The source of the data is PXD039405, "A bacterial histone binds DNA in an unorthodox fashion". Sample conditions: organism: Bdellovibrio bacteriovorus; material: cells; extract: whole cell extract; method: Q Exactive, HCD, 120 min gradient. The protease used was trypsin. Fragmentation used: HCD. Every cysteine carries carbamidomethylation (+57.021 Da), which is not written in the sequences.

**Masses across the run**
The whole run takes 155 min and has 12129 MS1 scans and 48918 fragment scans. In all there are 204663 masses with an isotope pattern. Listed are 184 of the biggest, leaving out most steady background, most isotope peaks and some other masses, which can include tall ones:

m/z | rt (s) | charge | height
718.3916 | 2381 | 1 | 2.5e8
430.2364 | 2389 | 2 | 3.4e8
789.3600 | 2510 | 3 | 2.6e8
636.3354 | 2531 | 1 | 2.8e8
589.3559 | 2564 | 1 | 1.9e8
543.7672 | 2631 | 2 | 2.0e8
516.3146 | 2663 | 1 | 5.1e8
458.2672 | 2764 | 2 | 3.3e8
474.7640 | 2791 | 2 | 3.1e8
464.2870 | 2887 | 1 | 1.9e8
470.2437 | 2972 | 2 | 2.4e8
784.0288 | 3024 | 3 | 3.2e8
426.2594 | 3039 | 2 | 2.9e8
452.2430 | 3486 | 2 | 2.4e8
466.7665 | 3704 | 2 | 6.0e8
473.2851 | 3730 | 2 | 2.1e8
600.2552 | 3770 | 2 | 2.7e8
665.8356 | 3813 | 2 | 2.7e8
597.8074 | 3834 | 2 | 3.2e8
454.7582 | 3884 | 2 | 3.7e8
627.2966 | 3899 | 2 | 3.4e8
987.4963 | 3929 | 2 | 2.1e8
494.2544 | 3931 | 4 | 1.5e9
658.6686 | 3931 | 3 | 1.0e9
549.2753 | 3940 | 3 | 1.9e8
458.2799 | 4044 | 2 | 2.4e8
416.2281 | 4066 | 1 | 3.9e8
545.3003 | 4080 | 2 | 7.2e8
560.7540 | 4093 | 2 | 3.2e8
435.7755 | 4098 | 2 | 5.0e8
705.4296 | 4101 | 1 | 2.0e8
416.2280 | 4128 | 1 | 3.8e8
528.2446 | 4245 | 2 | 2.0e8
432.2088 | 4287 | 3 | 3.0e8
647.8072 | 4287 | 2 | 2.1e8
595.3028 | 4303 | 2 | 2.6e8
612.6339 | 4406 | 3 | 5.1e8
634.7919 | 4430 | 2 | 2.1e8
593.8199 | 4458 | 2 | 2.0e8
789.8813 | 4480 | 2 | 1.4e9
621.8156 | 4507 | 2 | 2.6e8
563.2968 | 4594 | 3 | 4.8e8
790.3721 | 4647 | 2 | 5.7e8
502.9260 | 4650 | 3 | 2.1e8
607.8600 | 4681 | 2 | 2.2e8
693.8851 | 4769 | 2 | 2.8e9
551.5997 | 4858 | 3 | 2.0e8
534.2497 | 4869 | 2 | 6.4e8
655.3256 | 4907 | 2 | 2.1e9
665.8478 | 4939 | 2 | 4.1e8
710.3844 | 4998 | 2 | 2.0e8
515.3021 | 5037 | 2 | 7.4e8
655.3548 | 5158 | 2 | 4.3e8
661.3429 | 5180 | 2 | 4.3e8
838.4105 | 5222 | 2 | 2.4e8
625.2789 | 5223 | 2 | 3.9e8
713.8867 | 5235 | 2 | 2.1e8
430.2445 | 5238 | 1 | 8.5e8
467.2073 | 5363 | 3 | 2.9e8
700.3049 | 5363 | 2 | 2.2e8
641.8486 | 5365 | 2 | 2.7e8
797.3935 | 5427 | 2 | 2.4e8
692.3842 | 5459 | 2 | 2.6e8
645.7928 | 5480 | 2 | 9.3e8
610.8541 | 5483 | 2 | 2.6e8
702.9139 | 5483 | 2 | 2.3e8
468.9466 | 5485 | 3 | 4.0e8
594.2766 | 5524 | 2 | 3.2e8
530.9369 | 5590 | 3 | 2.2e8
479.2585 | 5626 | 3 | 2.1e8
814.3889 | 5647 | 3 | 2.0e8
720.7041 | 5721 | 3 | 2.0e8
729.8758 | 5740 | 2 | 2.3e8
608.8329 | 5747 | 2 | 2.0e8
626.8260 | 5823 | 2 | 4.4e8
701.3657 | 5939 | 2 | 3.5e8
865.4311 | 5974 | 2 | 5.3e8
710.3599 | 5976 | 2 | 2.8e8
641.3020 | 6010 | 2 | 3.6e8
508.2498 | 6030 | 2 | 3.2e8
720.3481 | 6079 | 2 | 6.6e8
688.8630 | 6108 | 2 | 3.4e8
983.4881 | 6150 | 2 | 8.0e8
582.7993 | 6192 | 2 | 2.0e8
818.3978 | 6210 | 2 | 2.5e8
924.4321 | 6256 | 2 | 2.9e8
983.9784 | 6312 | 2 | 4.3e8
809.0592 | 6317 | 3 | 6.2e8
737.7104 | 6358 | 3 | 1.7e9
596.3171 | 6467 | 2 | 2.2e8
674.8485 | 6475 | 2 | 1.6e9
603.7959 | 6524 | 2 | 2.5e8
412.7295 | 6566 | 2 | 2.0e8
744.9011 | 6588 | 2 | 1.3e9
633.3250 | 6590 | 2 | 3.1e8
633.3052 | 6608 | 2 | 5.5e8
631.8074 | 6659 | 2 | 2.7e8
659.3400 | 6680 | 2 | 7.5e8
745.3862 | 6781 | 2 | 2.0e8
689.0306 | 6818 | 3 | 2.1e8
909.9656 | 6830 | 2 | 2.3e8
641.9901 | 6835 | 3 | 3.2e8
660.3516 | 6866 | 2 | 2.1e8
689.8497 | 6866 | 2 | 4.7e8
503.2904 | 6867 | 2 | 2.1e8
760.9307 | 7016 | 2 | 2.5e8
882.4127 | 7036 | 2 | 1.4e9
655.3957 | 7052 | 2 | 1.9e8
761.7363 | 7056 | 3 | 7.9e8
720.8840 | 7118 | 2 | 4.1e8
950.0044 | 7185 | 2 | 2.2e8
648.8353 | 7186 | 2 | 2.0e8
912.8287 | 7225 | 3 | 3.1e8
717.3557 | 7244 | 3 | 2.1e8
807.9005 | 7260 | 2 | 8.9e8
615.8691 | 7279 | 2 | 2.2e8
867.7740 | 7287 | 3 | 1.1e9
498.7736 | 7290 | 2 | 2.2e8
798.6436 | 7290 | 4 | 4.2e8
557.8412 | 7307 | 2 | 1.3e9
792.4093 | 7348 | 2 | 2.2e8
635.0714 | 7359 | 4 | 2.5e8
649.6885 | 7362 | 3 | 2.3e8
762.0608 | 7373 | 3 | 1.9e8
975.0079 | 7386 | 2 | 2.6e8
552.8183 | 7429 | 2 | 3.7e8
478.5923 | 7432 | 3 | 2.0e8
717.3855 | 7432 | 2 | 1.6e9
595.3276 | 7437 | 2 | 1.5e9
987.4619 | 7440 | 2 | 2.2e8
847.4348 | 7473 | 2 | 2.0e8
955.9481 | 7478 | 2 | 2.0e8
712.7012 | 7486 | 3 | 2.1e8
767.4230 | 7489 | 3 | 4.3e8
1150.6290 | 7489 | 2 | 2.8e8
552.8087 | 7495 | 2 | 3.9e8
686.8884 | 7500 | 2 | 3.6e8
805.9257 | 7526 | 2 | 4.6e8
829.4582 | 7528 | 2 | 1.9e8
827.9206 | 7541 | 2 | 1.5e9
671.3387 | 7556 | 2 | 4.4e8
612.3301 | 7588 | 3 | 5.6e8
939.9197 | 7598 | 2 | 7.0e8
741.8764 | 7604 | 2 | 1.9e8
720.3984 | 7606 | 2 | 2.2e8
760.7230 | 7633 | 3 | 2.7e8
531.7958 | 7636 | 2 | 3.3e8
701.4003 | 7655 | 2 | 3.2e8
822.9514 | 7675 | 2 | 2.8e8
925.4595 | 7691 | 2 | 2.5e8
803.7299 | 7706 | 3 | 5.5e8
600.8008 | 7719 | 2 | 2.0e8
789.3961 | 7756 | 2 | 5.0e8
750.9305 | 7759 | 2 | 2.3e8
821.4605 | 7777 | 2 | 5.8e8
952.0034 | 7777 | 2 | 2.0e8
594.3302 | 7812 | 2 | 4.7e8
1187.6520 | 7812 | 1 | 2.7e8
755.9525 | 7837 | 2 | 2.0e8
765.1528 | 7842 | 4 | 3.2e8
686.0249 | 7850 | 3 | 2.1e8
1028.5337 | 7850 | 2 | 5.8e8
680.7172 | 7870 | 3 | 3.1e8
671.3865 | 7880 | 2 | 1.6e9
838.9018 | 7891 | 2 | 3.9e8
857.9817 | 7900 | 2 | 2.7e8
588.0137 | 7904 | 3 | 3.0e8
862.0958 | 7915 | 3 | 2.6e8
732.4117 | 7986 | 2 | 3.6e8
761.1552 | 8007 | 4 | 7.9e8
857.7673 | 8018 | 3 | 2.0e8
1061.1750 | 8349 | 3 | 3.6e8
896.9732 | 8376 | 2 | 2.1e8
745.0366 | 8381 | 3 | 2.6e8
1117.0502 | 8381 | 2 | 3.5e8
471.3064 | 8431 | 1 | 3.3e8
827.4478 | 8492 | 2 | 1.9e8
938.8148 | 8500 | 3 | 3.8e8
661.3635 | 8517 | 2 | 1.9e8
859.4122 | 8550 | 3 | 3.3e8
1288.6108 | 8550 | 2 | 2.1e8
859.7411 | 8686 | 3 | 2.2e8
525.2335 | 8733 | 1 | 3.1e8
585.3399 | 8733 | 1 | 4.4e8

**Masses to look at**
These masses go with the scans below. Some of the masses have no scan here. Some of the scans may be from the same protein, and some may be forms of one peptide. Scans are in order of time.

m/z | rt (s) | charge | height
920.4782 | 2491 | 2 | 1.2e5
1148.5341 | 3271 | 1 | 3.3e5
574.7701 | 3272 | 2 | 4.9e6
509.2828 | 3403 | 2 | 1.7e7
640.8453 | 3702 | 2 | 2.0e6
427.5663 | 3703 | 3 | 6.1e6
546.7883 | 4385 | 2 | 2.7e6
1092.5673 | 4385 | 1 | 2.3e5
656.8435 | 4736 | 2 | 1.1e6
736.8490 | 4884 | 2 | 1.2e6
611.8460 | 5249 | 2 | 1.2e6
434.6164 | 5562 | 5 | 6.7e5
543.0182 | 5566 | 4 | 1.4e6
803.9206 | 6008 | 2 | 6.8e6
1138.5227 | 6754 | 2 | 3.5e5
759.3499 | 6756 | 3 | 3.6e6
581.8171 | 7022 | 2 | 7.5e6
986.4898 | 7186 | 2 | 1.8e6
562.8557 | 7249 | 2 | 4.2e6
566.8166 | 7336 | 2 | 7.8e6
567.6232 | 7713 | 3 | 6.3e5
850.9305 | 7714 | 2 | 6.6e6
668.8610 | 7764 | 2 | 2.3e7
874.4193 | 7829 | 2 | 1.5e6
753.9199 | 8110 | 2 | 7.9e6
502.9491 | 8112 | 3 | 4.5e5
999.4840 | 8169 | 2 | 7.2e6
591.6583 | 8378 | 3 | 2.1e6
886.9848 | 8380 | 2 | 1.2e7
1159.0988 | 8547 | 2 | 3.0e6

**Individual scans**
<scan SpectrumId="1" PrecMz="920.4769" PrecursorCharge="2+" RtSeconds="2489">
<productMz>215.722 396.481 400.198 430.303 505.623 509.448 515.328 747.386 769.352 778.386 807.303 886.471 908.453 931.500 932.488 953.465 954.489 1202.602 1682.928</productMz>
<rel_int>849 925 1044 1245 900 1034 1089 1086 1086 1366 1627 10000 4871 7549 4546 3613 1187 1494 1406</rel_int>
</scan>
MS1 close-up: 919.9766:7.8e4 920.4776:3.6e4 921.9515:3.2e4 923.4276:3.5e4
Fragment matches: none
Assignment: unassigned

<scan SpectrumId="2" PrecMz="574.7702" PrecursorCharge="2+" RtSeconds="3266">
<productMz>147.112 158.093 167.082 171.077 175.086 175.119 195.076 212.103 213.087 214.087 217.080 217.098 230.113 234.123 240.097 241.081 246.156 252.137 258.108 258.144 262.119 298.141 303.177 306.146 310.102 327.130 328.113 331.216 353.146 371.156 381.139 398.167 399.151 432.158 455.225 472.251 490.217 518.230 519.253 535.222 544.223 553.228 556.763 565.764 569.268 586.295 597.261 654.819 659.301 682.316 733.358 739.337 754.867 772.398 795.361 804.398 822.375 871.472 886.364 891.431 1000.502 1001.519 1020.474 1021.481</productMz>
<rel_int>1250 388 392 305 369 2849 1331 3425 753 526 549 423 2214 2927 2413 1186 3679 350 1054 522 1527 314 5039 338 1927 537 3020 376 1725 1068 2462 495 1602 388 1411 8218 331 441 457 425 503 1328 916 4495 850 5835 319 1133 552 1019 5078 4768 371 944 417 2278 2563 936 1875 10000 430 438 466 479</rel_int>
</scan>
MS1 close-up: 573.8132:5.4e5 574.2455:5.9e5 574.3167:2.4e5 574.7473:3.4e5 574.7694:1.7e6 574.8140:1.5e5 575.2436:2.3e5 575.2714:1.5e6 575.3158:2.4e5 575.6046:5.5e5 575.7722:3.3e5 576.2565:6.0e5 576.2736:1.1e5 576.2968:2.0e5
Fragment matches:
175.119 y1 +R
246.156 y2 +A
472.251 y4 +PE
586.295 y5 +N
733.358 y6 +F
804.398 y7 +A
891.431 y8 +S
1020.474 y9 +E
258.108 b2 +QE
158.093 y1-NH3
455.225 y4-NH3
569.268 y5-NH3
240.097 b2-H2O
241.081 b2-NH3
327.130 b3-H2O
328.113 b3-NH3
398.167 b4-H2O
399.151 b4-NH3
886.364 b8-NH3
230.113 a2
565.764 parent-H2O^2
212.103 int. NP
217.080 int. ES
234.123 int. FN-CO
262.119 int. FN
298.141 int. PEA
306.146 int. SAF
1021.481 y9 isotope
Assignment: QESAFNPEAR (prob. 0.99)

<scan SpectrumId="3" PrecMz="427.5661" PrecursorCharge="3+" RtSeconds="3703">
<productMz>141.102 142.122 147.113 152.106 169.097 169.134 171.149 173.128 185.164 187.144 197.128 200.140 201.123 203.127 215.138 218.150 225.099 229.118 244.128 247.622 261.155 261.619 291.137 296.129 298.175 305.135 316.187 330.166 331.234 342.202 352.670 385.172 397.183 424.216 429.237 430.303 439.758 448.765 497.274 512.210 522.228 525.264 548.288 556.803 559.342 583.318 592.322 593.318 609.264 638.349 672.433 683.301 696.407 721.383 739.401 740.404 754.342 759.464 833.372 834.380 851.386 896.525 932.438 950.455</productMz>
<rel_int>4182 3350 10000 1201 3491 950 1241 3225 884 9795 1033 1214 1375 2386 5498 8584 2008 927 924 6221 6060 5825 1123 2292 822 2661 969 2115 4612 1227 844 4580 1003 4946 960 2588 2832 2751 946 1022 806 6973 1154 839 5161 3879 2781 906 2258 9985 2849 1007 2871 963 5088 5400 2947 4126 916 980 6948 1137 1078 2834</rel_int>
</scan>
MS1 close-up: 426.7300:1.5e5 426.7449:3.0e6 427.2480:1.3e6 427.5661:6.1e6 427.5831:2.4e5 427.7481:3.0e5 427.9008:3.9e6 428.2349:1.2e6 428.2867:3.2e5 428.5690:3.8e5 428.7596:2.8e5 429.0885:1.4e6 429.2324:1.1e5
Fragment matches:
147.113 y1 +K
218.150 y2 +A
331.234 y3 +L
430.303 y4 +V
559.342 y5 +E
672.433 y6 +L
759.464 y7 +S
896.525 y8 +H
448.765 y8^2
556.803 y10^2 +TD
592.322 y11^2 +A
169.097 b2 +PA
385.172 b4 +TD
522.228 b5 +H
261.619 b5^2
609.264 b6 +S
305.135 b6^2
851.386 b8 +LE
950.455 b9 +V
200.140 y2-H2O
201.123 y2-NH3
439.758 y8-H2O^2
497.274 y9-H2O^2
548.288 y10-NH3^2
583.318 y11-H2O^2
296.129 b6-H2O^2
352.670 b7-H2O^2
833.372 b8-H2O
932.438 b9-H2O
141.102 a2
225.099 int. HS
229.118 int. EV
330.166 int. SLE
342.202 int. LEV
429.237 int. SLEV
834.380 b8-H2O isotope
Assignment: PATDHSLEVLAK (prob. 0.99)

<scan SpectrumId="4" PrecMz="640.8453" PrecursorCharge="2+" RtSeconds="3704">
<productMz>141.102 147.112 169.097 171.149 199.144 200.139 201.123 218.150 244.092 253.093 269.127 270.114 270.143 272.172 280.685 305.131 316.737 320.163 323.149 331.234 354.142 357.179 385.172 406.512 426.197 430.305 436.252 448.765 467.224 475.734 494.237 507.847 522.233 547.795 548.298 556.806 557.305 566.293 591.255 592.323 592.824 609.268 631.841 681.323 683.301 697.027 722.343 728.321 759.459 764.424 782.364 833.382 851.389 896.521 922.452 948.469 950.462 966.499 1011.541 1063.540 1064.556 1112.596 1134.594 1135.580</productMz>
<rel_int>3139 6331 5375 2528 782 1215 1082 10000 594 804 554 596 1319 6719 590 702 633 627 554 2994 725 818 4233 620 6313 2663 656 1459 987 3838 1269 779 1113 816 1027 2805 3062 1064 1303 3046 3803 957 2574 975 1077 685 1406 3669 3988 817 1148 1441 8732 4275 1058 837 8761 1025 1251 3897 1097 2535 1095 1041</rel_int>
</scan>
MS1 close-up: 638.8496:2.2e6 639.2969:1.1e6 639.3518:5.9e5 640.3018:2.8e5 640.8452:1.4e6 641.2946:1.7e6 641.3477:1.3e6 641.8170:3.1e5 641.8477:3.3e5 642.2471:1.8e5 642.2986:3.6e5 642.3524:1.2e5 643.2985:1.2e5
The same neutral mass as scan 3, in a different charge state and at about the same time. Shared peaks include that scan's y2, y3, y4, y7, y8, y8^2, y10^2 and y11^2.
Fragment matches:
147.112 y1 +K
218.150 y2 +A
331.234 y3 +L
430.305 y4 +V
759.459 y7 +SLE
896.521 y8 +H
448.765 y8^2
1011.541 y9 +D
1112.596 y10 +T
556.806 y10^2
592.323 y11^2 +A
169.097 b2 +PA
270.143 b3 +T
385.172 b4 +D
522.233 b5 +H
609.268 b6 +S
305.131 b6^2
722.343 b7 +L
851.389 b8 +E
426.197 b8^2
950.462 b9 +V
475.734 b9^2
1063.540 b10 +L
1134.594 b11 +A
200.139 y2-H2O
201.123 y2-NH3
547.795 y10-H2O^2
548.298 y10-NH3^2
591.255 b6-H2O
833.382 b8-H2O
141.102 a2
357.179 a4
494.237 a5
631.841 parent-H2O^2
253.093 int. DH
354.142 int. TDH
467.224 int. HSLE
557.305 y10^2 isotope
592.824 y11^2 isotope
Assignment: PATDHSLEVLAK (prob. 0.99)

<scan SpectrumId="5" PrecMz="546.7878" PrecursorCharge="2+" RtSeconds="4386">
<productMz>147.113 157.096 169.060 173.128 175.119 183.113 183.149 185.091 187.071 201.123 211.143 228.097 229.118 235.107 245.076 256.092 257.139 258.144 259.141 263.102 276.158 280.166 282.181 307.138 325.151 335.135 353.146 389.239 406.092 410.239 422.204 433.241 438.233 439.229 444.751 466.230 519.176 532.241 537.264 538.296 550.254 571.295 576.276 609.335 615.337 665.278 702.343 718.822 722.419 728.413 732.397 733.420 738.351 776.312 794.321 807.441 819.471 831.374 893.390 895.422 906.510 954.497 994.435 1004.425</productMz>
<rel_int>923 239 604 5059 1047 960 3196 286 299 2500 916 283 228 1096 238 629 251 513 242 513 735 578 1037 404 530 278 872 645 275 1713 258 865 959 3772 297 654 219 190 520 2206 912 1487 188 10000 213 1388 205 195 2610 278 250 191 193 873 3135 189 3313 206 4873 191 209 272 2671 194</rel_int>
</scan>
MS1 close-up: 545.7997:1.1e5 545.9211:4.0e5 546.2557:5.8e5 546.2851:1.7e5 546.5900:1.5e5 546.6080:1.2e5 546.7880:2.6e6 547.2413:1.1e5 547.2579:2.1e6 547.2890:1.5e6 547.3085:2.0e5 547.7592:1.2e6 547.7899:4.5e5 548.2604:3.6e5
Fragment matches:
175.119 y1 +R
439.229 y3 +YT
538.296 y4 +V
609.335 y5 +A
722.419 y6 +I
819.471 y7 +P
410.239 y7^2
906.510 y8 +S
187.071 b2 +EG
259.141 y2-NH3
422.204 y3-NH3
444.751 y8-H2O^2
169.060 b2-H2O
256.092 b3-H2O
353.146 b4-H2O
466.230 b5-H2O
537.264 b6-H2O
157.096 int. SP-CO
183.149 int. PI-CO
185.091 int. SP
211.143 int. PI
282.181 int. PIA
Assignment: EGSPIAVYTR (prob. 0.99)

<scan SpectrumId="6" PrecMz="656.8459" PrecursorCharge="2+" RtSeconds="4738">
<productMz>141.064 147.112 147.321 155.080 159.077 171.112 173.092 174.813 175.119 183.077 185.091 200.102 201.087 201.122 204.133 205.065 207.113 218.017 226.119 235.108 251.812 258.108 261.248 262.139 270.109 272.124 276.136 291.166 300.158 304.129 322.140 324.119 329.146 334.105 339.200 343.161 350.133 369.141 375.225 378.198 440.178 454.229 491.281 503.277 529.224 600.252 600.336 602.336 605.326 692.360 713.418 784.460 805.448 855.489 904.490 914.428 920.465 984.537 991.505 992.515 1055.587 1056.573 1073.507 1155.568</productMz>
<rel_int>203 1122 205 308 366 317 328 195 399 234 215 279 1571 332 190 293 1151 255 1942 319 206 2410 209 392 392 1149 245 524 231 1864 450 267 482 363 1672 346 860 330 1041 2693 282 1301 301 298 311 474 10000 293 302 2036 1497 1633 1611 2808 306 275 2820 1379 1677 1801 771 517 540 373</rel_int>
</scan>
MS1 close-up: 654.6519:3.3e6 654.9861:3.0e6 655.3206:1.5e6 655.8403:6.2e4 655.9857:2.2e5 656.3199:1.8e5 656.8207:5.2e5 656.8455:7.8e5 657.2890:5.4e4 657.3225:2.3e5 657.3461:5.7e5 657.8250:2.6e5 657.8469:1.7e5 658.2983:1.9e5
Fragment matches:
147.112 y1 +K
262.139 y2 +D
375.225 y3 +I
503.277 y4 +Q
600.336 y5 +P
713.418 y6 +I
784.460 y7 +A
855.489 y8 +A
984.537 y9 +E
1055.587 y10 +A
258.108 b3 +GAE
329.146 b4 +A
529.224 b6 +EA
600.252 b7 +A
440.178 b5-H2O
920.465 b10-H2O
173.092 int. AE-CO
183.077 int. AE-H2O
201.087 int. AE
226.119 int. PQ
272.124 int. AEA
339.200 int. IPQ
343.161 int. AEAA
454.229 int. PQID
Assignment: GAEAEAAIPQIDK (prob. 0.90)

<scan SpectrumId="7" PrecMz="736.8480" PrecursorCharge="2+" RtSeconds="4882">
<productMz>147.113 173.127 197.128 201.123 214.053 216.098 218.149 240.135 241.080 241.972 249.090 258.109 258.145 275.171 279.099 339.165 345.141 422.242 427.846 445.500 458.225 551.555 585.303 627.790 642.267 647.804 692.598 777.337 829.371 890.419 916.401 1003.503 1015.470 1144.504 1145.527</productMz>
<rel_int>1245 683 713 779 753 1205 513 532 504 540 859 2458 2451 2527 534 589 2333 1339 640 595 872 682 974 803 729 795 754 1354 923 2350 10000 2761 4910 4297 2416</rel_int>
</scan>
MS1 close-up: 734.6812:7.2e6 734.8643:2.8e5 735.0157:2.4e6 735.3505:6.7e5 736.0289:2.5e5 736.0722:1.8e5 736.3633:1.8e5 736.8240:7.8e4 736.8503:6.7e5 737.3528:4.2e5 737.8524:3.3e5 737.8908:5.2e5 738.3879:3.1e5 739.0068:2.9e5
Fragment matches:
147.113 y1 +K
275.171 y2 +Q
422.242 y3 +F
585.303 y4 +Y
829.371 y6 +ED
916.401 y7 +S
1015.470 y8 +V
1144.504 y9 +E
201.123 b2 +LS
458.225 b4 +QE
258.145 y2-NH3
627.790 y10-H2O^2
173.127 a2
216.098 int. SQ
258.109 int. QE
279.099 int. DY
345.141 int. SQE
Assignment: LSQEVSEDYFQK (prob. 0.99)

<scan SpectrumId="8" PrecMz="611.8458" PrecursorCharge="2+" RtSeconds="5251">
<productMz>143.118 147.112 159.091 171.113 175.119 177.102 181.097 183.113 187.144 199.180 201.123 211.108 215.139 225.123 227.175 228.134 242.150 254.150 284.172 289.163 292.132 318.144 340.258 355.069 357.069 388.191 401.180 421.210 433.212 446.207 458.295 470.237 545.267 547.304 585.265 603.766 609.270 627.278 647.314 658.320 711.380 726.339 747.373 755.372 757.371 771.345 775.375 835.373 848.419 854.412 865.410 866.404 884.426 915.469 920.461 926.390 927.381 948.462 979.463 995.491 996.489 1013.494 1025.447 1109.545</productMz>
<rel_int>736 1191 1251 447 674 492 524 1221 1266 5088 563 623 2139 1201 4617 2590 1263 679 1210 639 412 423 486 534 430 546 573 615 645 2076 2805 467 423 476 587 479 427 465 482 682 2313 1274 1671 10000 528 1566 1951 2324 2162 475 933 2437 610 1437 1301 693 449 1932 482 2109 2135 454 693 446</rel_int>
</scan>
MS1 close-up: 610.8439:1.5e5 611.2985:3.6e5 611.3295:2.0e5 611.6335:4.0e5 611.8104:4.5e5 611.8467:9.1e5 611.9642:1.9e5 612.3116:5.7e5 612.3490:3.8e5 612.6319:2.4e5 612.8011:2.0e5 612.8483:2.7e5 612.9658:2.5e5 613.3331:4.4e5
Fragment matches:
147.112 y1 +K
658.320 y5
755.372 y6 +P
227.175 b2 +LL
340.258 b3 +I
421.210 y3-NH3
866.404 y7-NH3
199.180 a2
318.144 int. PGY
Assignment: LLIQPGYQYK (prob. 0.99)

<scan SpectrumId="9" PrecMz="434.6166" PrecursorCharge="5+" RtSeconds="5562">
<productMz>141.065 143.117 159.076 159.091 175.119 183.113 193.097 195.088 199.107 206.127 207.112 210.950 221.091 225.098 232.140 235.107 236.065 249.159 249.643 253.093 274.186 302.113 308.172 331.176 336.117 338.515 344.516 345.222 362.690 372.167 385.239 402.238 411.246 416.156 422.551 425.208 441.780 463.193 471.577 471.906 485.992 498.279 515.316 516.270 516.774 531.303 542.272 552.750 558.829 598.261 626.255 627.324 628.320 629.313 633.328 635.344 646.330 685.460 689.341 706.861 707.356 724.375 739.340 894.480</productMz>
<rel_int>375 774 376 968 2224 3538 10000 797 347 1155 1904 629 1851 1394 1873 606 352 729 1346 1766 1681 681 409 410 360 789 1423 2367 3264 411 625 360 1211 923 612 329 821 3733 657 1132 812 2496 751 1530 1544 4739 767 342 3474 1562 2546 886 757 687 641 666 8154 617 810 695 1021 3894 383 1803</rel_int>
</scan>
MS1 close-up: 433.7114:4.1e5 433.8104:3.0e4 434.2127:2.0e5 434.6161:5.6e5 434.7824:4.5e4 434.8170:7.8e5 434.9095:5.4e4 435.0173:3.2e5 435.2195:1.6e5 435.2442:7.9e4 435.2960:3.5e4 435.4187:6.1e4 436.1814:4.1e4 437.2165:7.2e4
Fragment matches:
175.119 y1 +R
274.186 y2 +V
411.246 y3 +H
206.127 y3^2
498.279 y4 +S
249.643 y4^2
627.324 y5 +E
724.375 y6 +P
362.690 y6^2
894.480 y8 +GL
516.270 y9^2 +H
344.516 y9^3
633.328 y11^2 +SF
422.551 y11^3
706.861 y12^2 +F
471.577 y12^3
707.356 y6-NH3
463.193 b4-H2O
626.255 b5-H2O
739.340 b6-H2O
308.172 int. HGL
372.167 int. SFH
416.156 int. DHY
516.774 y9^2 isotope
Assignment: EVDHYLFSFHGLPESHVR (prob. 0.99)

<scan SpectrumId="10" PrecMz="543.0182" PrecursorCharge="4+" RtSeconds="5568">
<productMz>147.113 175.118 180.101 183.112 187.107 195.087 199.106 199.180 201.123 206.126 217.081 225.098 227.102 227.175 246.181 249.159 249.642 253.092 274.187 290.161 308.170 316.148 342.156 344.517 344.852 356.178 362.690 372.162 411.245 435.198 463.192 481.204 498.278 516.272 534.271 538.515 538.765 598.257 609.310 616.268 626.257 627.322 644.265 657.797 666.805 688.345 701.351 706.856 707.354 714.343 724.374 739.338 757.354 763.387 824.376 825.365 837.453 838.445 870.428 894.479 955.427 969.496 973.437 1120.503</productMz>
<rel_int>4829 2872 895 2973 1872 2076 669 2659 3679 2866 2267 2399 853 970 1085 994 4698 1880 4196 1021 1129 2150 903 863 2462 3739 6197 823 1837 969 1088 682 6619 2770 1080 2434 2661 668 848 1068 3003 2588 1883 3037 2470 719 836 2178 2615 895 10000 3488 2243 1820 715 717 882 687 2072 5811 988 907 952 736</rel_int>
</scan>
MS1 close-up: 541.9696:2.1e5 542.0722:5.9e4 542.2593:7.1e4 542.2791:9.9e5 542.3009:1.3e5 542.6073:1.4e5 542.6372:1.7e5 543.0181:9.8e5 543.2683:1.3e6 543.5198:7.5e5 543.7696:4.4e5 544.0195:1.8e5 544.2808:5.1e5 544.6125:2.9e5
Same neutral mass as scan 9, in a different charge state and at about the same time. The peaks in common include that scan's y4^2, y5, y6, y6^2, y8, y9^2, y9^3 and y12^2.
Fragment matches:
175.118 y1 +R
274.187 y2 +V
411.245 y3 +H
206.126 y3^2
498.278 y4 +S
249.642 y4^2
627.322 y5 +E
724.374 y6 +P
362.690 y6^2
837.453 y7 +L
894.479 y8 +G
516.272 y9^2 +H
344.517 y9^3
706.856 y12^2 +FSF
763.387 y13^2 +L
609.310 y15^3 +HY
481.204 b4
644.265 b5 +Y
757.354 b6 +L
666.805 b11^2
707.354 y6-NH3
463.192 b4-H2O
626.257 b5-H2O
739.338 b6-H2O
973.437 b8-H2O
1120.503 b9-H2O
657.797 b11-H2O^2
714.343 b12-H2O^2
201.123 a2
316.148 a3
616.268 a5
538.515 parent-H2O^4
538.765 parent-NH3^4
195.087 int. HG
199.106 int. PE-CO
217.081 int. ES
225.098 int. SH
227.102 int. PE
253.092 int. DH
308.170 int. HGL
342.156 int. FHG
Assignment: EVDHYLFSFHGLPESHVR (prob. 0.99)

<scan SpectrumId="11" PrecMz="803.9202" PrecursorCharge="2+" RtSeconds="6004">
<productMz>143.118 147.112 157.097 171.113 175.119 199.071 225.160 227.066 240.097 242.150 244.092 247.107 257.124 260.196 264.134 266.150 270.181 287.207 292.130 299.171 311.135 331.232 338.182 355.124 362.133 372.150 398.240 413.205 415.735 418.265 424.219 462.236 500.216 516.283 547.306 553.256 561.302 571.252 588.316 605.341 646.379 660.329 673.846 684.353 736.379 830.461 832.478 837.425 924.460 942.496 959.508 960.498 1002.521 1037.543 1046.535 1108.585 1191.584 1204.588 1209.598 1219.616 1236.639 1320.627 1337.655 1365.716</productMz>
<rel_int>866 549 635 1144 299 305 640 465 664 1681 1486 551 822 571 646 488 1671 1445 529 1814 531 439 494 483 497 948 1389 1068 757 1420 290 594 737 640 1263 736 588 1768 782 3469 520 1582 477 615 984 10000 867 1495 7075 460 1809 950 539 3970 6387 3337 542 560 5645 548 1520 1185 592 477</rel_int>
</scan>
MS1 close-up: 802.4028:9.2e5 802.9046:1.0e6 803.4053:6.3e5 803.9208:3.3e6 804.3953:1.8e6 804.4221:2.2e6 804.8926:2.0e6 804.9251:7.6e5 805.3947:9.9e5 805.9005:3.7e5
Fragment matches:
147.112 y1 +K
260.196 y2 +L
331.232 y3 +A
418.265 y4 +S
547.306 y5 +E
646.379 y6 +V
830.461 y8 +PS
415.735 y8^2
959.508 y9 +E
1046.535 y10 +S
1209.598 y11 +Y
1337.655 y12 +Q
157.097 b2 +VG
270.181 b3 +L
398.240 b4 +Q
561.302 b5 +Y
1191.584 y11-H2O
1320.627 y12-NH3
660.329 y12-H2O^2
143.118 int. GL-CO
171.113 int. GL
242.150 int. LQ
264.134 int. QY-CO
292.130 int. QY
299.171 int. GLQ
413.205 int. EPSV
462.236 int. GLQY
Assignment: VGLQYSEPSVESALK (prob. 0.99)
Apparently also in the isolation window: DQQQAISTMPGIYR (2+), giving y1 175.119, b2 244.092, y2 338.182, b3 372.150, y5 605.341, y6 736.379, y7 837.425, y8 924.460, y9 1037.543, y10 1108.585, y11 1236.639

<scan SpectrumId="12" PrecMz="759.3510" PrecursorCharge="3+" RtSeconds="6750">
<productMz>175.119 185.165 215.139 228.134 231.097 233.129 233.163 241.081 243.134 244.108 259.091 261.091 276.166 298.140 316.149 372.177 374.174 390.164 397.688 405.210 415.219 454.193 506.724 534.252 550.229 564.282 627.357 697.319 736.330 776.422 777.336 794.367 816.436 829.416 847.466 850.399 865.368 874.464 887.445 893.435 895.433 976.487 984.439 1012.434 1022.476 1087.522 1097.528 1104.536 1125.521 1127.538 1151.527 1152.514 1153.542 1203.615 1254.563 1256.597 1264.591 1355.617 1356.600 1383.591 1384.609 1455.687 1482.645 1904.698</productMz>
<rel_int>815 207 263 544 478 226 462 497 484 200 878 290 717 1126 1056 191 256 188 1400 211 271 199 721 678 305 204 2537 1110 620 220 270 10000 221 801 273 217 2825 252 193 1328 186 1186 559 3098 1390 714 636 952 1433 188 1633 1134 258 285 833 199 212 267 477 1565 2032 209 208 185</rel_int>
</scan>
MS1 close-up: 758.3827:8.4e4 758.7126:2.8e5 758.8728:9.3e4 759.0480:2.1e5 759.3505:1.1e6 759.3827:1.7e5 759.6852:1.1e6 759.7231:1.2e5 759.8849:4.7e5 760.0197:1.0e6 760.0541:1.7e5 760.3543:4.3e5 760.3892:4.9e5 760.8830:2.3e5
Fragment matches:
175.119 y1 +R
276.166 y2 +T
405.210 y3 +E
534.252 y4 +E
697.319 y5 +Y
794.367 y6 +P
397.688 y6^2
893.435 y7 +V
1022.476 y8 +E
1151.527 y9 +E
1264.591 y10 +I
550.229 b4
736.330 b6 +SV
865.368 b7 +E
1012.434 b8 +F
506.724 b8^2
1125.521 b9 +I
1254.563 b10 +E
1383.591 b11 +E
777.336 y6-NH3
984.439 a8
1097.528 a9
1355.617 a11
215.139 int. IE-CO
231.097 int. ET
241.081 int. EE-H2O
243.134 int. IE
259.091 int. EE
298.140 int. SVE-H2O
316.149 int. SVE
372.177 int. IEE
390.164 int. PYE
Assignment: YRDDSVEFIEEVPYEETR (prob. 0.99)

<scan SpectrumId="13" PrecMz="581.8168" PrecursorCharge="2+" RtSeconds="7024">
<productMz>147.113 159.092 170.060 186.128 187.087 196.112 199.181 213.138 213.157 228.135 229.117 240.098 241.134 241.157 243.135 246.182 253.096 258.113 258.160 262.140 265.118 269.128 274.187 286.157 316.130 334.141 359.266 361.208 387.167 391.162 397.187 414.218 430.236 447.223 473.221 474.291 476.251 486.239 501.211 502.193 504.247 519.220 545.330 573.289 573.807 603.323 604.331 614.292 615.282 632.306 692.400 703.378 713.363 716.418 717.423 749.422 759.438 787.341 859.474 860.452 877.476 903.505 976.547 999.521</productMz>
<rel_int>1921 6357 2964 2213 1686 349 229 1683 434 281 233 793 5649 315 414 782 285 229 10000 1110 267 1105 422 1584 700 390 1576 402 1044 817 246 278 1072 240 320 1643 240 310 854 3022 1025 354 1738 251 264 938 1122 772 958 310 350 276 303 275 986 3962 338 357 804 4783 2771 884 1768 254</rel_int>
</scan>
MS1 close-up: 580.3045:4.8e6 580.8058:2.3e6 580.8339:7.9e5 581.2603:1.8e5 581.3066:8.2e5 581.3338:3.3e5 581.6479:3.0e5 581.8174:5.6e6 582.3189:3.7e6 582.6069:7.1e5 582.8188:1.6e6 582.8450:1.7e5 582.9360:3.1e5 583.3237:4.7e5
Fragment matches:
147.113 y1 +K
246.182 y2 +V
359.266 y3 +L
474.291 y4 +D
545.330 y5 +A
692.400 y6 +F
749.422 y7 +G
877.476 y8 +Q
976.547 y9 +V
286.157 b2 +WV
414.218 b3 +Q
859.474 y8-H2O
860.452 y8-NH3
430.236 y8-H2O^2
397.187 b3-NH3
787.341 b7-NH3
258.160 a2
228.135 int. VQ
229.117 int. DL
334.141 int. FAD
391.162 int. GFAD
447.223 int. FADL
159.092 immonium W
Assignment: WVQGFADLVK (prob. 0.99)

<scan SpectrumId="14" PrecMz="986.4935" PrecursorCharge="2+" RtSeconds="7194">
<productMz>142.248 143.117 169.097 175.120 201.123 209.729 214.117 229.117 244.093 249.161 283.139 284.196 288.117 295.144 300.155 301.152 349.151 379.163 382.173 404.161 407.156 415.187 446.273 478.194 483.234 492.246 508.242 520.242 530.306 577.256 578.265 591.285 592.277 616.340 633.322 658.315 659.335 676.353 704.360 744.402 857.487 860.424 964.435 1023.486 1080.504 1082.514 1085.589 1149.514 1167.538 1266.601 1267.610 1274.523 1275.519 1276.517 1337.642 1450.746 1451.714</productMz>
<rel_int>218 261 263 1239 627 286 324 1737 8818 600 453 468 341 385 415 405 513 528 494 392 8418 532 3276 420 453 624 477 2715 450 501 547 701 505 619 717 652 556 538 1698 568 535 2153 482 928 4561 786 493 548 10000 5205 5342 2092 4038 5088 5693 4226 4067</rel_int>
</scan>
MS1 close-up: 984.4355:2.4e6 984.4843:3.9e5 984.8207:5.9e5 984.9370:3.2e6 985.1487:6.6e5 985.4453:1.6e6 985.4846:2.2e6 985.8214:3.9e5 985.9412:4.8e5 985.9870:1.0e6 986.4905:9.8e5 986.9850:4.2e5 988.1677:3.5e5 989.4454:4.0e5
Fragment matches:
175.120 y1 +R
446.273 y4 +SAI
860.424 y8
1023.486 y9 +Y
1080.504 y10 +G
1167.538 y11 +S
1266.601 y12 +V
1337.642 y13 +A
1450.746 y14 +L
244.093 b2 +DQ
407.156 b3 +Y
520.242 b4 +I
633.322 b5 +L
704.360 b6 +A
658.315 y6-NH3
1149.514 y11-H2O
379.163 a3
492.246 a4
284.196 int. LAV
349.151 int. YNA
1267.610 y12 isotope
Assignment: DQYILAVSGYNANDSAIR with an M+2 precursor (prob. 0.90)

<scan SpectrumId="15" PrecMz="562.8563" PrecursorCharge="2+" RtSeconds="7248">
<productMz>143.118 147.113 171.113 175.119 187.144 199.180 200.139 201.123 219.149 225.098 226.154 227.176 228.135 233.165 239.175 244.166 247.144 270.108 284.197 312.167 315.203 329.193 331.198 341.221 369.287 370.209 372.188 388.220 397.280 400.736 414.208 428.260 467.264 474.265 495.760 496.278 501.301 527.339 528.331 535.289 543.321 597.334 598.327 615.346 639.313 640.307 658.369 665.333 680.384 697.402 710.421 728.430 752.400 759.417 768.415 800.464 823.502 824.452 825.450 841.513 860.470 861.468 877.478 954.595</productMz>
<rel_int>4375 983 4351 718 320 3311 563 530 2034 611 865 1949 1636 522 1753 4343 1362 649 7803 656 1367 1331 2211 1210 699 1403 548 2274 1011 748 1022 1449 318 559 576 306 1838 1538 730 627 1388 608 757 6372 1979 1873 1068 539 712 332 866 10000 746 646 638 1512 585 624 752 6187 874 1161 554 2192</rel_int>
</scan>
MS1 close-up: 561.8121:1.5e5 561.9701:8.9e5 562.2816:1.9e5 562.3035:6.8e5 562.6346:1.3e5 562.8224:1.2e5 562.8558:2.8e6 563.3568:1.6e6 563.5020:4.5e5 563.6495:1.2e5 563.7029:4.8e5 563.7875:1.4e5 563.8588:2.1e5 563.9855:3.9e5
Fragment matches:
147.113 y1 +K
244.166 y2 +P
331.198 y3 +S
388.220 y4 +G
501.301 y5 +I
615.346 y6 +N
728.430 y7 +I
841.513 y8 +L
954.595 y9 +L
171.113 b2 +GL
284.197 b3 +L
397.280 b4 +L
226.154 y2-H2O
370.209 y4-H2O
597.334 y6-H2O
710.421 y7-H2O
823.502 y8-H2O
143.118 a2
369.287 a4
199.180 int. LL-CO
200.139 int. IN-CO
227.176 int. LL
228.135 int. IN
341.221 int. LIN
372.188 int. NIGS
Assignment: GLLLINIGSPK (prob. 0.99)
Apparently also in the isolation window: HSSIVDLATTMVVGPR (3+), giving y1 175.119, b2 225.098, y3 329.193, y4 428.260, b6 639.313, y6 658.369, y7 759.417, y8 860.470

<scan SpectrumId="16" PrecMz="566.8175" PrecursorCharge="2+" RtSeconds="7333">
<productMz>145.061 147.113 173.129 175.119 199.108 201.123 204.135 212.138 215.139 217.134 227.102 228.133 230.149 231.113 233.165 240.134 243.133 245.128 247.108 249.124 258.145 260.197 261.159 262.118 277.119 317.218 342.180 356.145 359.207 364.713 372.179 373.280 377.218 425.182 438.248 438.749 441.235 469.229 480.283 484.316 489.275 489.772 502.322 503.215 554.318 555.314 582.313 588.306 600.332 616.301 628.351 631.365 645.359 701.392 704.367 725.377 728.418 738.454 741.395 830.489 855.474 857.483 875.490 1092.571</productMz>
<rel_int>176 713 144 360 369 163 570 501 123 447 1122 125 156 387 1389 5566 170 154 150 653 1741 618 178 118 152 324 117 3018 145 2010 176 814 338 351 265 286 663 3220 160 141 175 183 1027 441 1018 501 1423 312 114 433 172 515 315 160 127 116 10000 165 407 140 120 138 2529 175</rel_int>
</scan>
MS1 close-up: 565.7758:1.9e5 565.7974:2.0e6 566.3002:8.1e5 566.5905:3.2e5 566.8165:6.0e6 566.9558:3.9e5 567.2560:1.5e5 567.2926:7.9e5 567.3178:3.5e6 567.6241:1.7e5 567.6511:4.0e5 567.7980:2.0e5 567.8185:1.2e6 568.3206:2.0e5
Fragment matches:
147.113 y1 +K
260.197 y2 +L
373.280 y3 +L
502.322 y4 +E
631.365 y5 +E
728.418 y6 +P
364.713 y6^2
875.490 y7 +F
438.248 y7^2
145.061 b2 +GS
258.145 b3 +L
484.316 y4-H2O
857.483 y7-H2O
240.134 b3-H2O
230.149 a3
173.129 int. SL-CO
199.108 int. PE-CO
201.123 int. SL
215.139 int. EL-CO
217.134 int. FP-CO
227.102 int. PE
233.165 int. LF-CO
243.133 int. EL
245.128 int. FP
261.159 int. LF
356.145 int. PEE
372.179 int. EEL
469.229 int. PEEL
503.215 int. FPEE
582.313 int. PEELL
438.749 y7^2 isotope
Assignment: GSLFPEELLK (prob. 0.99)

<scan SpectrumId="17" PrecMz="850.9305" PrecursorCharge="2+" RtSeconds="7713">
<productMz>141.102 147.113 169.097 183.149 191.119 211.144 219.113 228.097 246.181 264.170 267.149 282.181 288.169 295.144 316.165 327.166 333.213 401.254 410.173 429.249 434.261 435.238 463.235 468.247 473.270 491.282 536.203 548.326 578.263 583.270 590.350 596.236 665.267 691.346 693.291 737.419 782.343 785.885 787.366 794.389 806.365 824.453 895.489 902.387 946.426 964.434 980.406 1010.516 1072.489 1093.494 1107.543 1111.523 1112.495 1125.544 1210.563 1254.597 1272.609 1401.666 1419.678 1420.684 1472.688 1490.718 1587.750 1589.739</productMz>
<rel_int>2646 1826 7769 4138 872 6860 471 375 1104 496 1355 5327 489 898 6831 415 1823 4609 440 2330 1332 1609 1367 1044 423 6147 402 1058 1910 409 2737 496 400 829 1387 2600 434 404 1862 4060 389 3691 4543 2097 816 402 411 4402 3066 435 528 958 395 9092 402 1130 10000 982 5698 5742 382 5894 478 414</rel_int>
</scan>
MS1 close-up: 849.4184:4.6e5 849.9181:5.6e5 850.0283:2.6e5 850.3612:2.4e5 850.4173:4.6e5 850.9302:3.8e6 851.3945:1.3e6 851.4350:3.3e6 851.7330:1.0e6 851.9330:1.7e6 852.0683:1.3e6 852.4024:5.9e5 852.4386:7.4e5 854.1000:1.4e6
Fragment matches:
147.113 y1 +K
246.181 y2 +V
333.213 y3 +S
434.261 y4 +T
491.282 y5 +G
590.350 y6 +V
737.419 y7 +F
824.453 y8 +S
895.489 y9 +A
1010.516 y10 +D
1125.544 y11 +D
1272.609 y12 +F
1419.678 y13 +F
1490.718 y14 +A
794.389 y15^2 +P
211.144 b2 +LP
282.181 b3 +A
429.249 b4 +F
691.346 b6 +FD
806.365 b7 +D
964.434 b9 +AS
473.270 y5-H2O
1254.597 y12-H2O
1401.666 y13-H2O
264.170 b3-H2O
946.426 b9-H2O
1093.494 b10-H2O
183.149 a2
401.254 a4
141.102 int. PA-CO
169.097 int. PA
191.119 int. AF-CO
219.113 int. AF
267.149 int. FF-CO
295.144 int. FF
316.165 int. PAF
410.173 int. FFD
463.235 int. PAFF
578.263 int. PAFFD
693.291 int. PAFFDD
1420.684 y13 isotope
Assignment: LPAFFDDASFVGTSVK (prob. 0.99)
Apparently also in the isolation window: ISFNAGETNASTSSLGIDGFDFSSK (3+), giving y4 468.247, y5 583.270, y7 787.366, y8 902.387, y10 1072.489

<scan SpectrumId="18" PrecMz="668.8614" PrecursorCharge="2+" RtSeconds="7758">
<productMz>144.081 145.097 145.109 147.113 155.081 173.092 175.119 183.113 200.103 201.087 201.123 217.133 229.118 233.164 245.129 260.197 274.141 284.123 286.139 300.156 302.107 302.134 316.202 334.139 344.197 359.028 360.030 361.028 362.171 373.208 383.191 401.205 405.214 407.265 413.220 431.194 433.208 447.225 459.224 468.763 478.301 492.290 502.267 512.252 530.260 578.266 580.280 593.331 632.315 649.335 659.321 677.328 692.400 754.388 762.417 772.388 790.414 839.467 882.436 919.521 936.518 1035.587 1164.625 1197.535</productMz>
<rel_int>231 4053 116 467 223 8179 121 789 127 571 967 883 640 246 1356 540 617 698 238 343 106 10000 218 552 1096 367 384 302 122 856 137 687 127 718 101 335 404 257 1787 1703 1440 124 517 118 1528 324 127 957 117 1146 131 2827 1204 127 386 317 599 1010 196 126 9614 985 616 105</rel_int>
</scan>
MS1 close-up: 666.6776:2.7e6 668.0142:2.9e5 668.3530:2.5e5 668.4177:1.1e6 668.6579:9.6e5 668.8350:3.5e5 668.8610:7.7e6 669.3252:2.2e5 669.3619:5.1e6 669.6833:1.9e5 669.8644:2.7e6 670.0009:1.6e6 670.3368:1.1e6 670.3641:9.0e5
Fragment matches:
147.113 y1 +K
260.197 y2 +I
407.265 y3 +F
478.301 y4 +A
593.331 y5 +D
692.400 y6 +V
839.467 y7 +F
936.518 y8 +P
468.763 y8^2
1035.587 y9 +V
1164.625 y10 +E
173.092 b2 +TA
302.134 b3 +E
401.205 b4 +V
155.081 b2-H2O
284.123 b3-H2O
383.191 b4-H2O
145.097 a2
274.141 a3
373.208 a4
201.087 int. AE
201.123 int. EV-CO
217.133 int. PF-CO
229.118 int. EV
245.129 int. PF
286.139 int. VDA
300.156 int. AEV
334.139 int. DAF
344.197 int. VPF
362.171 int. FVD
433.208 int. FVDA
447.225 int. DAFI
459.224 int. PFVD
530.260 int. PFVDA
677.328 int. PFVDAF
Assignment: TAEVPFVDAFIK (prob. 0.99)

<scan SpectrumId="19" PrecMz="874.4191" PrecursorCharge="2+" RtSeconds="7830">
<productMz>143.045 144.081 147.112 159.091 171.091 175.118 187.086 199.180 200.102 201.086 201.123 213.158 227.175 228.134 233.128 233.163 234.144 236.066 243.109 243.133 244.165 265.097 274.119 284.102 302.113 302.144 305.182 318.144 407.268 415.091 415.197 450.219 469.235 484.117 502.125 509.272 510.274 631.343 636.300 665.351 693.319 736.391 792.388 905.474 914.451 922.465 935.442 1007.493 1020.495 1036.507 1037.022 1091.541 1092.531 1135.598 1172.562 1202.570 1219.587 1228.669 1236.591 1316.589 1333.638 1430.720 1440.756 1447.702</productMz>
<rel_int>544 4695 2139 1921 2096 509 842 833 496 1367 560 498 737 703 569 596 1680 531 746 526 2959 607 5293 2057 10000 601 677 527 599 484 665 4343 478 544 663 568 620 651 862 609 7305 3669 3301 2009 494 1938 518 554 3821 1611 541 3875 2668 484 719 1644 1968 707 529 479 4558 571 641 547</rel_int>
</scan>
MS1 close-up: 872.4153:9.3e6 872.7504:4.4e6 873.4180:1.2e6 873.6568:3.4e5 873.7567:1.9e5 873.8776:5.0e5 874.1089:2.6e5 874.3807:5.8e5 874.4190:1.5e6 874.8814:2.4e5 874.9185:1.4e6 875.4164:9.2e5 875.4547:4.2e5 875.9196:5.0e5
Fragment matches:
147.112 y1 +K
234.144 y2 +S
450.219 y4 +SE
636.300 y5 +W
693.319 y6 +G
792.388 y7 +V
905.474 y8 +I
1020.495 y9 +D
1091.541 y10 +A
1219.587 y11 +Q
1333.638 y12 +N
302.113 b2 +DW
415.197 b3 +I
1202.570 y11-NH3
284.102 b2-H2O
274.119 a2
200.102 int. QA
213.158 int. IV
228.134 int. IN
243.109 int. NQ
159.091 immonium W
Assignment: DWINQADIVGWSESK (prob. 0.50); alternatively DWINQADLVGWSESK (prob. 0.50)
The sequence fits with Ile and with Leu.

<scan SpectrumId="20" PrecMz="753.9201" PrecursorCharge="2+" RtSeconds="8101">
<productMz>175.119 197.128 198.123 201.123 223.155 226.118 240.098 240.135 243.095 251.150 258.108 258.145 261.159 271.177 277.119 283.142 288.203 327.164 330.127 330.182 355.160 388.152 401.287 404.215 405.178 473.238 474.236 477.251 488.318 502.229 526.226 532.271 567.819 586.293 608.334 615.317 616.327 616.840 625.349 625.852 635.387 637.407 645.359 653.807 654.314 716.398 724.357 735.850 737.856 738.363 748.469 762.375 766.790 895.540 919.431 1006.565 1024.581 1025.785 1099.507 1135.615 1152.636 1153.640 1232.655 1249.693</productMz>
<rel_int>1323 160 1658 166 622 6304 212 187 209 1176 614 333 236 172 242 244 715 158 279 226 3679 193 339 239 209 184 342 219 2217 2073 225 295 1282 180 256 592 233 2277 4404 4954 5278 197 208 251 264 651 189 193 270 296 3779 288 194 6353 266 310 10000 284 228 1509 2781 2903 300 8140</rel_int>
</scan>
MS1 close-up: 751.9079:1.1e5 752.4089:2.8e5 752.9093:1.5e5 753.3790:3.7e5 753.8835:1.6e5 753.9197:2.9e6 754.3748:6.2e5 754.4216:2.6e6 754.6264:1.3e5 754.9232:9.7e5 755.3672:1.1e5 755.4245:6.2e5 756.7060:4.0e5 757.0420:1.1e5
Fragment matches:
175.119 y1 +R
288.203 y2 +I
401.287 y3 +I
488.318 y4 +S
635.387 y5 +F
748.469 y6 +I
895.540 y7 +F
1024.581 y8 +E
1152.636 y9 +Q
1249.693 y10 +P
625.349 y10^2
258.145 b3 +SGI
271.177 y2-NH3
1006.565 y8-H2O
1135.615 y9-NH3
567.819 y9-H2O^2
1232.655 y10-NH3
616.840 y10-NH3^2
240.135 b3-H2O
198.123 int. PQ-CO
201.123 int. SI
226.118 int. PQ
240.098 int. QE-H2O
258.108 int. QE
261.159 int. FI
277.119 int. EF
355.160 int. PQE
405.178 int. QEF
502.229 int. PQEF
615.317 int. PQEFI
625.852 y10^2 isotope
1153.640 y9 isotope
Assignment: SGIPQEFIFSIIR (prob. 0.99)

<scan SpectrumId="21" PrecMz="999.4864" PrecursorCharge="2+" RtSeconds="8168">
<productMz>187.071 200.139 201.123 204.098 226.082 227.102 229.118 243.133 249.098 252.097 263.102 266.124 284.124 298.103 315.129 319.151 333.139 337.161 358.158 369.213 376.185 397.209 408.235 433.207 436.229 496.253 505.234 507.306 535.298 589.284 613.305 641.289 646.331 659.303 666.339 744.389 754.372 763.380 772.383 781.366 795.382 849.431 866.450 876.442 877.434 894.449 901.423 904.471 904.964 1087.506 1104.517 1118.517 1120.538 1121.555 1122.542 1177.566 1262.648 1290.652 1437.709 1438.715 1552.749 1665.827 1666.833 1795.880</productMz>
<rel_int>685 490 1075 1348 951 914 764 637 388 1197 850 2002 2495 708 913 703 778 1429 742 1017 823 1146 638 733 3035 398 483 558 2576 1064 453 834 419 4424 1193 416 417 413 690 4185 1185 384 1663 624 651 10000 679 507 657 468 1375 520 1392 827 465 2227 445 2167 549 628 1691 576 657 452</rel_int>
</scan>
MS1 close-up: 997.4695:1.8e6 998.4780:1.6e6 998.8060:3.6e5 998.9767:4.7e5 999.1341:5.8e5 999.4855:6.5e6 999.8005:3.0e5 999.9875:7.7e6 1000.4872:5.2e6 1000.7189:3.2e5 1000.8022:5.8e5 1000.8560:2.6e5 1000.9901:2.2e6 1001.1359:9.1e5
Fragment matches:
204.098 y2 +NA
333.139 y3 +E
1104.517 y10
266.124 b2 +HQ
337.161 b3 +A
436.229 b4 +V
535.298 b5 +V
666.339 b6 +M
781.366 b7 +D
894.449 b8 +L
496.253 b9^2 +P
1120.538 b10 +E
1177.566 b11 +G
589.284 b11^2
1290.652 b12 +L
1437.709 b13 +F
1552.749 b14 +D
1665.827 b15 +I
187.071 y2-NH3
315.129 y3-H2O
249.098 b2-NH3
319.151 b3-H2O
876.442 b8-H2O
408.235 a4
507.306 a5
866.450 a8
1262.648 a12
201.123 int. DL-CO
227.102 int. PE
229.118 int. DL
243.133 int. IE
263.102 int. FD
284.124 int. PEG
358.158 int. DIE
376.185 int. LFD
397.209 int. LPEG
433.207 int. GLFD
659.303 int. PEGLFD
1438.715 b13 isotope
1666.833 b15 isotope
Assignment: HQAVVMDLPEGLFDIENA (prob. 0.95)

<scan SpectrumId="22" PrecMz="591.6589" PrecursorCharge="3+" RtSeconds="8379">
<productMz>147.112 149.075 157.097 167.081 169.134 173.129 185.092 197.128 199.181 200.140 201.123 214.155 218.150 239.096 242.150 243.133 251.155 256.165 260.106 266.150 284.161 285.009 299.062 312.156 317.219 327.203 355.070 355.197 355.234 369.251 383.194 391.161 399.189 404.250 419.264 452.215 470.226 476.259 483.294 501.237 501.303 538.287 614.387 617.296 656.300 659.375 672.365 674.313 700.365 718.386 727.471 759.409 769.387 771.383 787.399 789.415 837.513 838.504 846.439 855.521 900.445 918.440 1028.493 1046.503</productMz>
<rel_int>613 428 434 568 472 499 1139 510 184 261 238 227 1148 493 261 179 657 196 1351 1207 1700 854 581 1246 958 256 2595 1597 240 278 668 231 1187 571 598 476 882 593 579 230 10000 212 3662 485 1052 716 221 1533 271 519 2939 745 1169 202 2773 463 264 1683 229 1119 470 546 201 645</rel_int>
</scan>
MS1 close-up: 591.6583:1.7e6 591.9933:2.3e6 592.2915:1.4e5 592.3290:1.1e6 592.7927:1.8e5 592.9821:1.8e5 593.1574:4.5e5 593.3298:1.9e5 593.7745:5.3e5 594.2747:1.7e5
Fragment matches:
147.112 y1 +K
218.150 y2 +A
317.219 y3 +V
404.250 y4 +S
501.303 y5 +P
251.155 y5^2
614.387 y6 +L
727.471 y7 +L
185.092 b2 +SP
284.161 b3 +V
399.189 b4 +D
470.226 b5 +A
617.296 b6 +F
674.313 b7 +G
787.399 b8 +L
918.440 b9 +M
1046.503 b10 +Q
200.140 y2-H2O
201.123 y2-NH3
483.294 y5-H2O
242.150 y5-H2O^2
355.234 y7-H2O^2
837.513 y8-H2O
838.504 y8-NH3
419.264 y8-H2O^2
167.081 b2-H2O
266.150 b3-H2O
452.215 b5-H2O
656.300 b7-H2O
769.387 b8-H2O
1028.493 b10-H2O
157.097 a2
256.165 a3
759.409 a8
169.134 int. PV-CO
197.128 int. PV
260.106 int. MQ
312.156 int. PVD
355.197 int. PSVA
383.194 int. PVDA
391.161 int. DAFG
Assignment: SPVDAFGLMQLLPSVAK (prob. 0.99)

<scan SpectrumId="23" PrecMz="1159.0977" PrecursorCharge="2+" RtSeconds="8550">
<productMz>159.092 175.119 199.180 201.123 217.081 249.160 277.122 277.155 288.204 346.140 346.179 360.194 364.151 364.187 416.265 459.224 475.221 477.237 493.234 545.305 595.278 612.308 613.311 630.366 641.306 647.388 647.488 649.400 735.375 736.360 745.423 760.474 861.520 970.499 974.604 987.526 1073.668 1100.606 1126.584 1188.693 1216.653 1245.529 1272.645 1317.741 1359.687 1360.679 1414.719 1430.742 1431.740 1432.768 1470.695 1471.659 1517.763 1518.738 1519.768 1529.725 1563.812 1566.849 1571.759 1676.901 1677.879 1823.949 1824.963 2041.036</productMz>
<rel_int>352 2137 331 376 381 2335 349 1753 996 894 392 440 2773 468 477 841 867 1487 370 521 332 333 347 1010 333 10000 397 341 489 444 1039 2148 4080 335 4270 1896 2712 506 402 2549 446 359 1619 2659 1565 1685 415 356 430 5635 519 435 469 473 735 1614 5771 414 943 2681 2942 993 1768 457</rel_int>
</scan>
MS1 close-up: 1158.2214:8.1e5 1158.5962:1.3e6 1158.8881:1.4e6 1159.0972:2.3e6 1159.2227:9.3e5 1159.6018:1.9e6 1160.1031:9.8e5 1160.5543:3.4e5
Fragment matches:
175.119 y1 +R
288.204 y2 +L
647.388 y5 +PYV
760.474 y6 +L
861.520 y7 +T
974.604 y8 +I
1073.668 y9 +V
1188.693 y10 +D
1317.741 y11 +E
1432.768 y12 +D
1563.812 y13 +M
1676.901 y14 +L
1823.949 y15 +F
277.155 b2 +YL
364.187 b3 +S
493.234 b4 +E
630.366 y5-NH3
346.179 b3-H2O
475.221 b4-H2O
735.375 b6-H2O
249.160 a2
201.123 int. LS
217.081 int. SE
346.140 int. SEF-H2O
360.194 int. PYV
364.151 int. SEF
477.237 int. LSEF
1824.963 y15 isotope
Assignment: YLSEFLMDEDVITLPYVLR with an M+1 precursor (prob. 0.99)

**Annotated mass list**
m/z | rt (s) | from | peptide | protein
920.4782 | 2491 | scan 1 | unassigned | -
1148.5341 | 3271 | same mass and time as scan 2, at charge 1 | QESAFNPEAR | Soluble lytic murein transglycosylase (Q6MNH0)
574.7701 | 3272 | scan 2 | QESAFNPEAR | Soluble lytic murein transglycosylase (Q6MNH0)
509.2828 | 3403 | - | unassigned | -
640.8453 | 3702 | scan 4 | PATDHSLEVLAK | hemH
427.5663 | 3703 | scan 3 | PATDHSLEVLAK | hemH
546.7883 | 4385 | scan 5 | EGSPIAVYTR | hemH
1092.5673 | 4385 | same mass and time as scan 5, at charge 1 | EGSPIAVYTR | hemH
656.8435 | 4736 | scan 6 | GAEAEAAIPQIDK | DUF3750 domain-containing protein (Q6MPT3)
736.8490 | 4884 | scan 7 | LSQEVSEDYFQK | queA
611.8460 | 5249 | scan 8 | LLIQPGYQYK | queA
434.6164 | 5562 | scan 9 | EVDHYLFSFHGLPESHVR | hemH
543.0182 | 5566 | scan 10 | EVDHYLFSFHGLPESHVR | hemH
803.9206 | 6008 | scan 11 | VGLQYSEPSVESALK | hemH
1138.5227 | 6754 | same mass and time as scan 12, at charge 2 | YRDDSVEFIEEVPYEETR | Soluble lytic murein transglycosylase (Q6MNH0)
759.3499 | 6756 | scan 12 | YRDDSVEFIEEVPYEETR | Soluble lytic murein transglycosylase (Q6MNH0)
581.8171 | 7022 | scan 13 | WVQGFADLVK | hemH
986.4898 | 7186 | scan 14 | DQYILAVSGYNANDSAIR with an M+2 precursor | Soluble lytic murein transglycosylase (Q6MNH0)
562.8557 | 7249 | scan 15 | GLLLINIGSPK | hemH
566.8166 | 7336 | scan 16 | GSLFPEELLK | Soluble lytic murein transglycosylase (Q6MNH0)
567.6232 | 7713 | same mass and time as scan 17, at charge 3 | LPAFFDDASFVGTSVK | hemH
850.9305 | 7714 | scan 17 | LPAFFDDASFVGTSVK | hemH
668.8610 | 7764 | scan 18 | TAEVPFVDAFIK | rimM
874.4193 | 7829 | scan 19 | DWINQADIVGWSESK (I or L uncertain) | DUF3750 domain-containing protein (Q6MPT3)
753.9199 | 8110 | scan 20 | SGIPQEFIFSIIR | Soluble lytic murein transglycosylase (Q6MNH0)
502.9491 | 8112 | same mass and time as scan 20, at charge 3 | SGIPQEFIFSIIR | Soluble lytic murein transglycosylase (Q6MNH0)
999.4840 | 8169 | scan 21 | HQAVVMDLPEGLFDIENA | rimM
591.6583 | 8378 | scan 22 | SPVDAFGLMQLLPSVAK | Soluble lytic murein transglycosylase (Q6MNH0)
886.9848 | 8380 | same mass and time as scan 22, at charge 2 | SPVDAFGLMQLLPSVAK | Soluble lytic murein transglycosylase (Q6MNH0)
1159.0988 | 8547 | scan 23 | YLSEFLMDEDVITLPYVLR with an M+1 precursor | hemH

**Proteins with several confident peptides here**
- Scans 2, 12, 14, 16, 20 and 22: 6 peptides of Soluble lytic murein transglycosylase (Bd1285, Q6MNH0). These scans cover residues 594-633, 672-689, 696-713 and 735-744 of its 747 residues.
- Scans 3, 4, 5, 9, 10, 11, 13, 15, 17 and 23: 8 peptides of Ferrochelatase (hemH, Q6MHT3). These scans cover residues 5-15, 25-43, 70-79, 97-111, 158-173, 183-200, 261-272 and 324-333 of its 335 residues.
- Scans 6 and 19: 2 peptides of DUF3750 domain-containing protein (Bd0758, Q6MPT3). These scans cover residues 137-149 and 194-208 of its 261 residues.
- Scans 7 and 8: 2 peptides of S-adenosylmethionine:tRNA ribosyltransferase-isomerase (queA, Q6MKY9). These scans cover residues 118-129 and 274-283 of its 346 residues.
- Scans 18 and 21: 2 peptides of Ribosome maturation factor RimM (rimM, Q6ML96). These scans cover residues 143-154 and 160-177 of its 177 residues.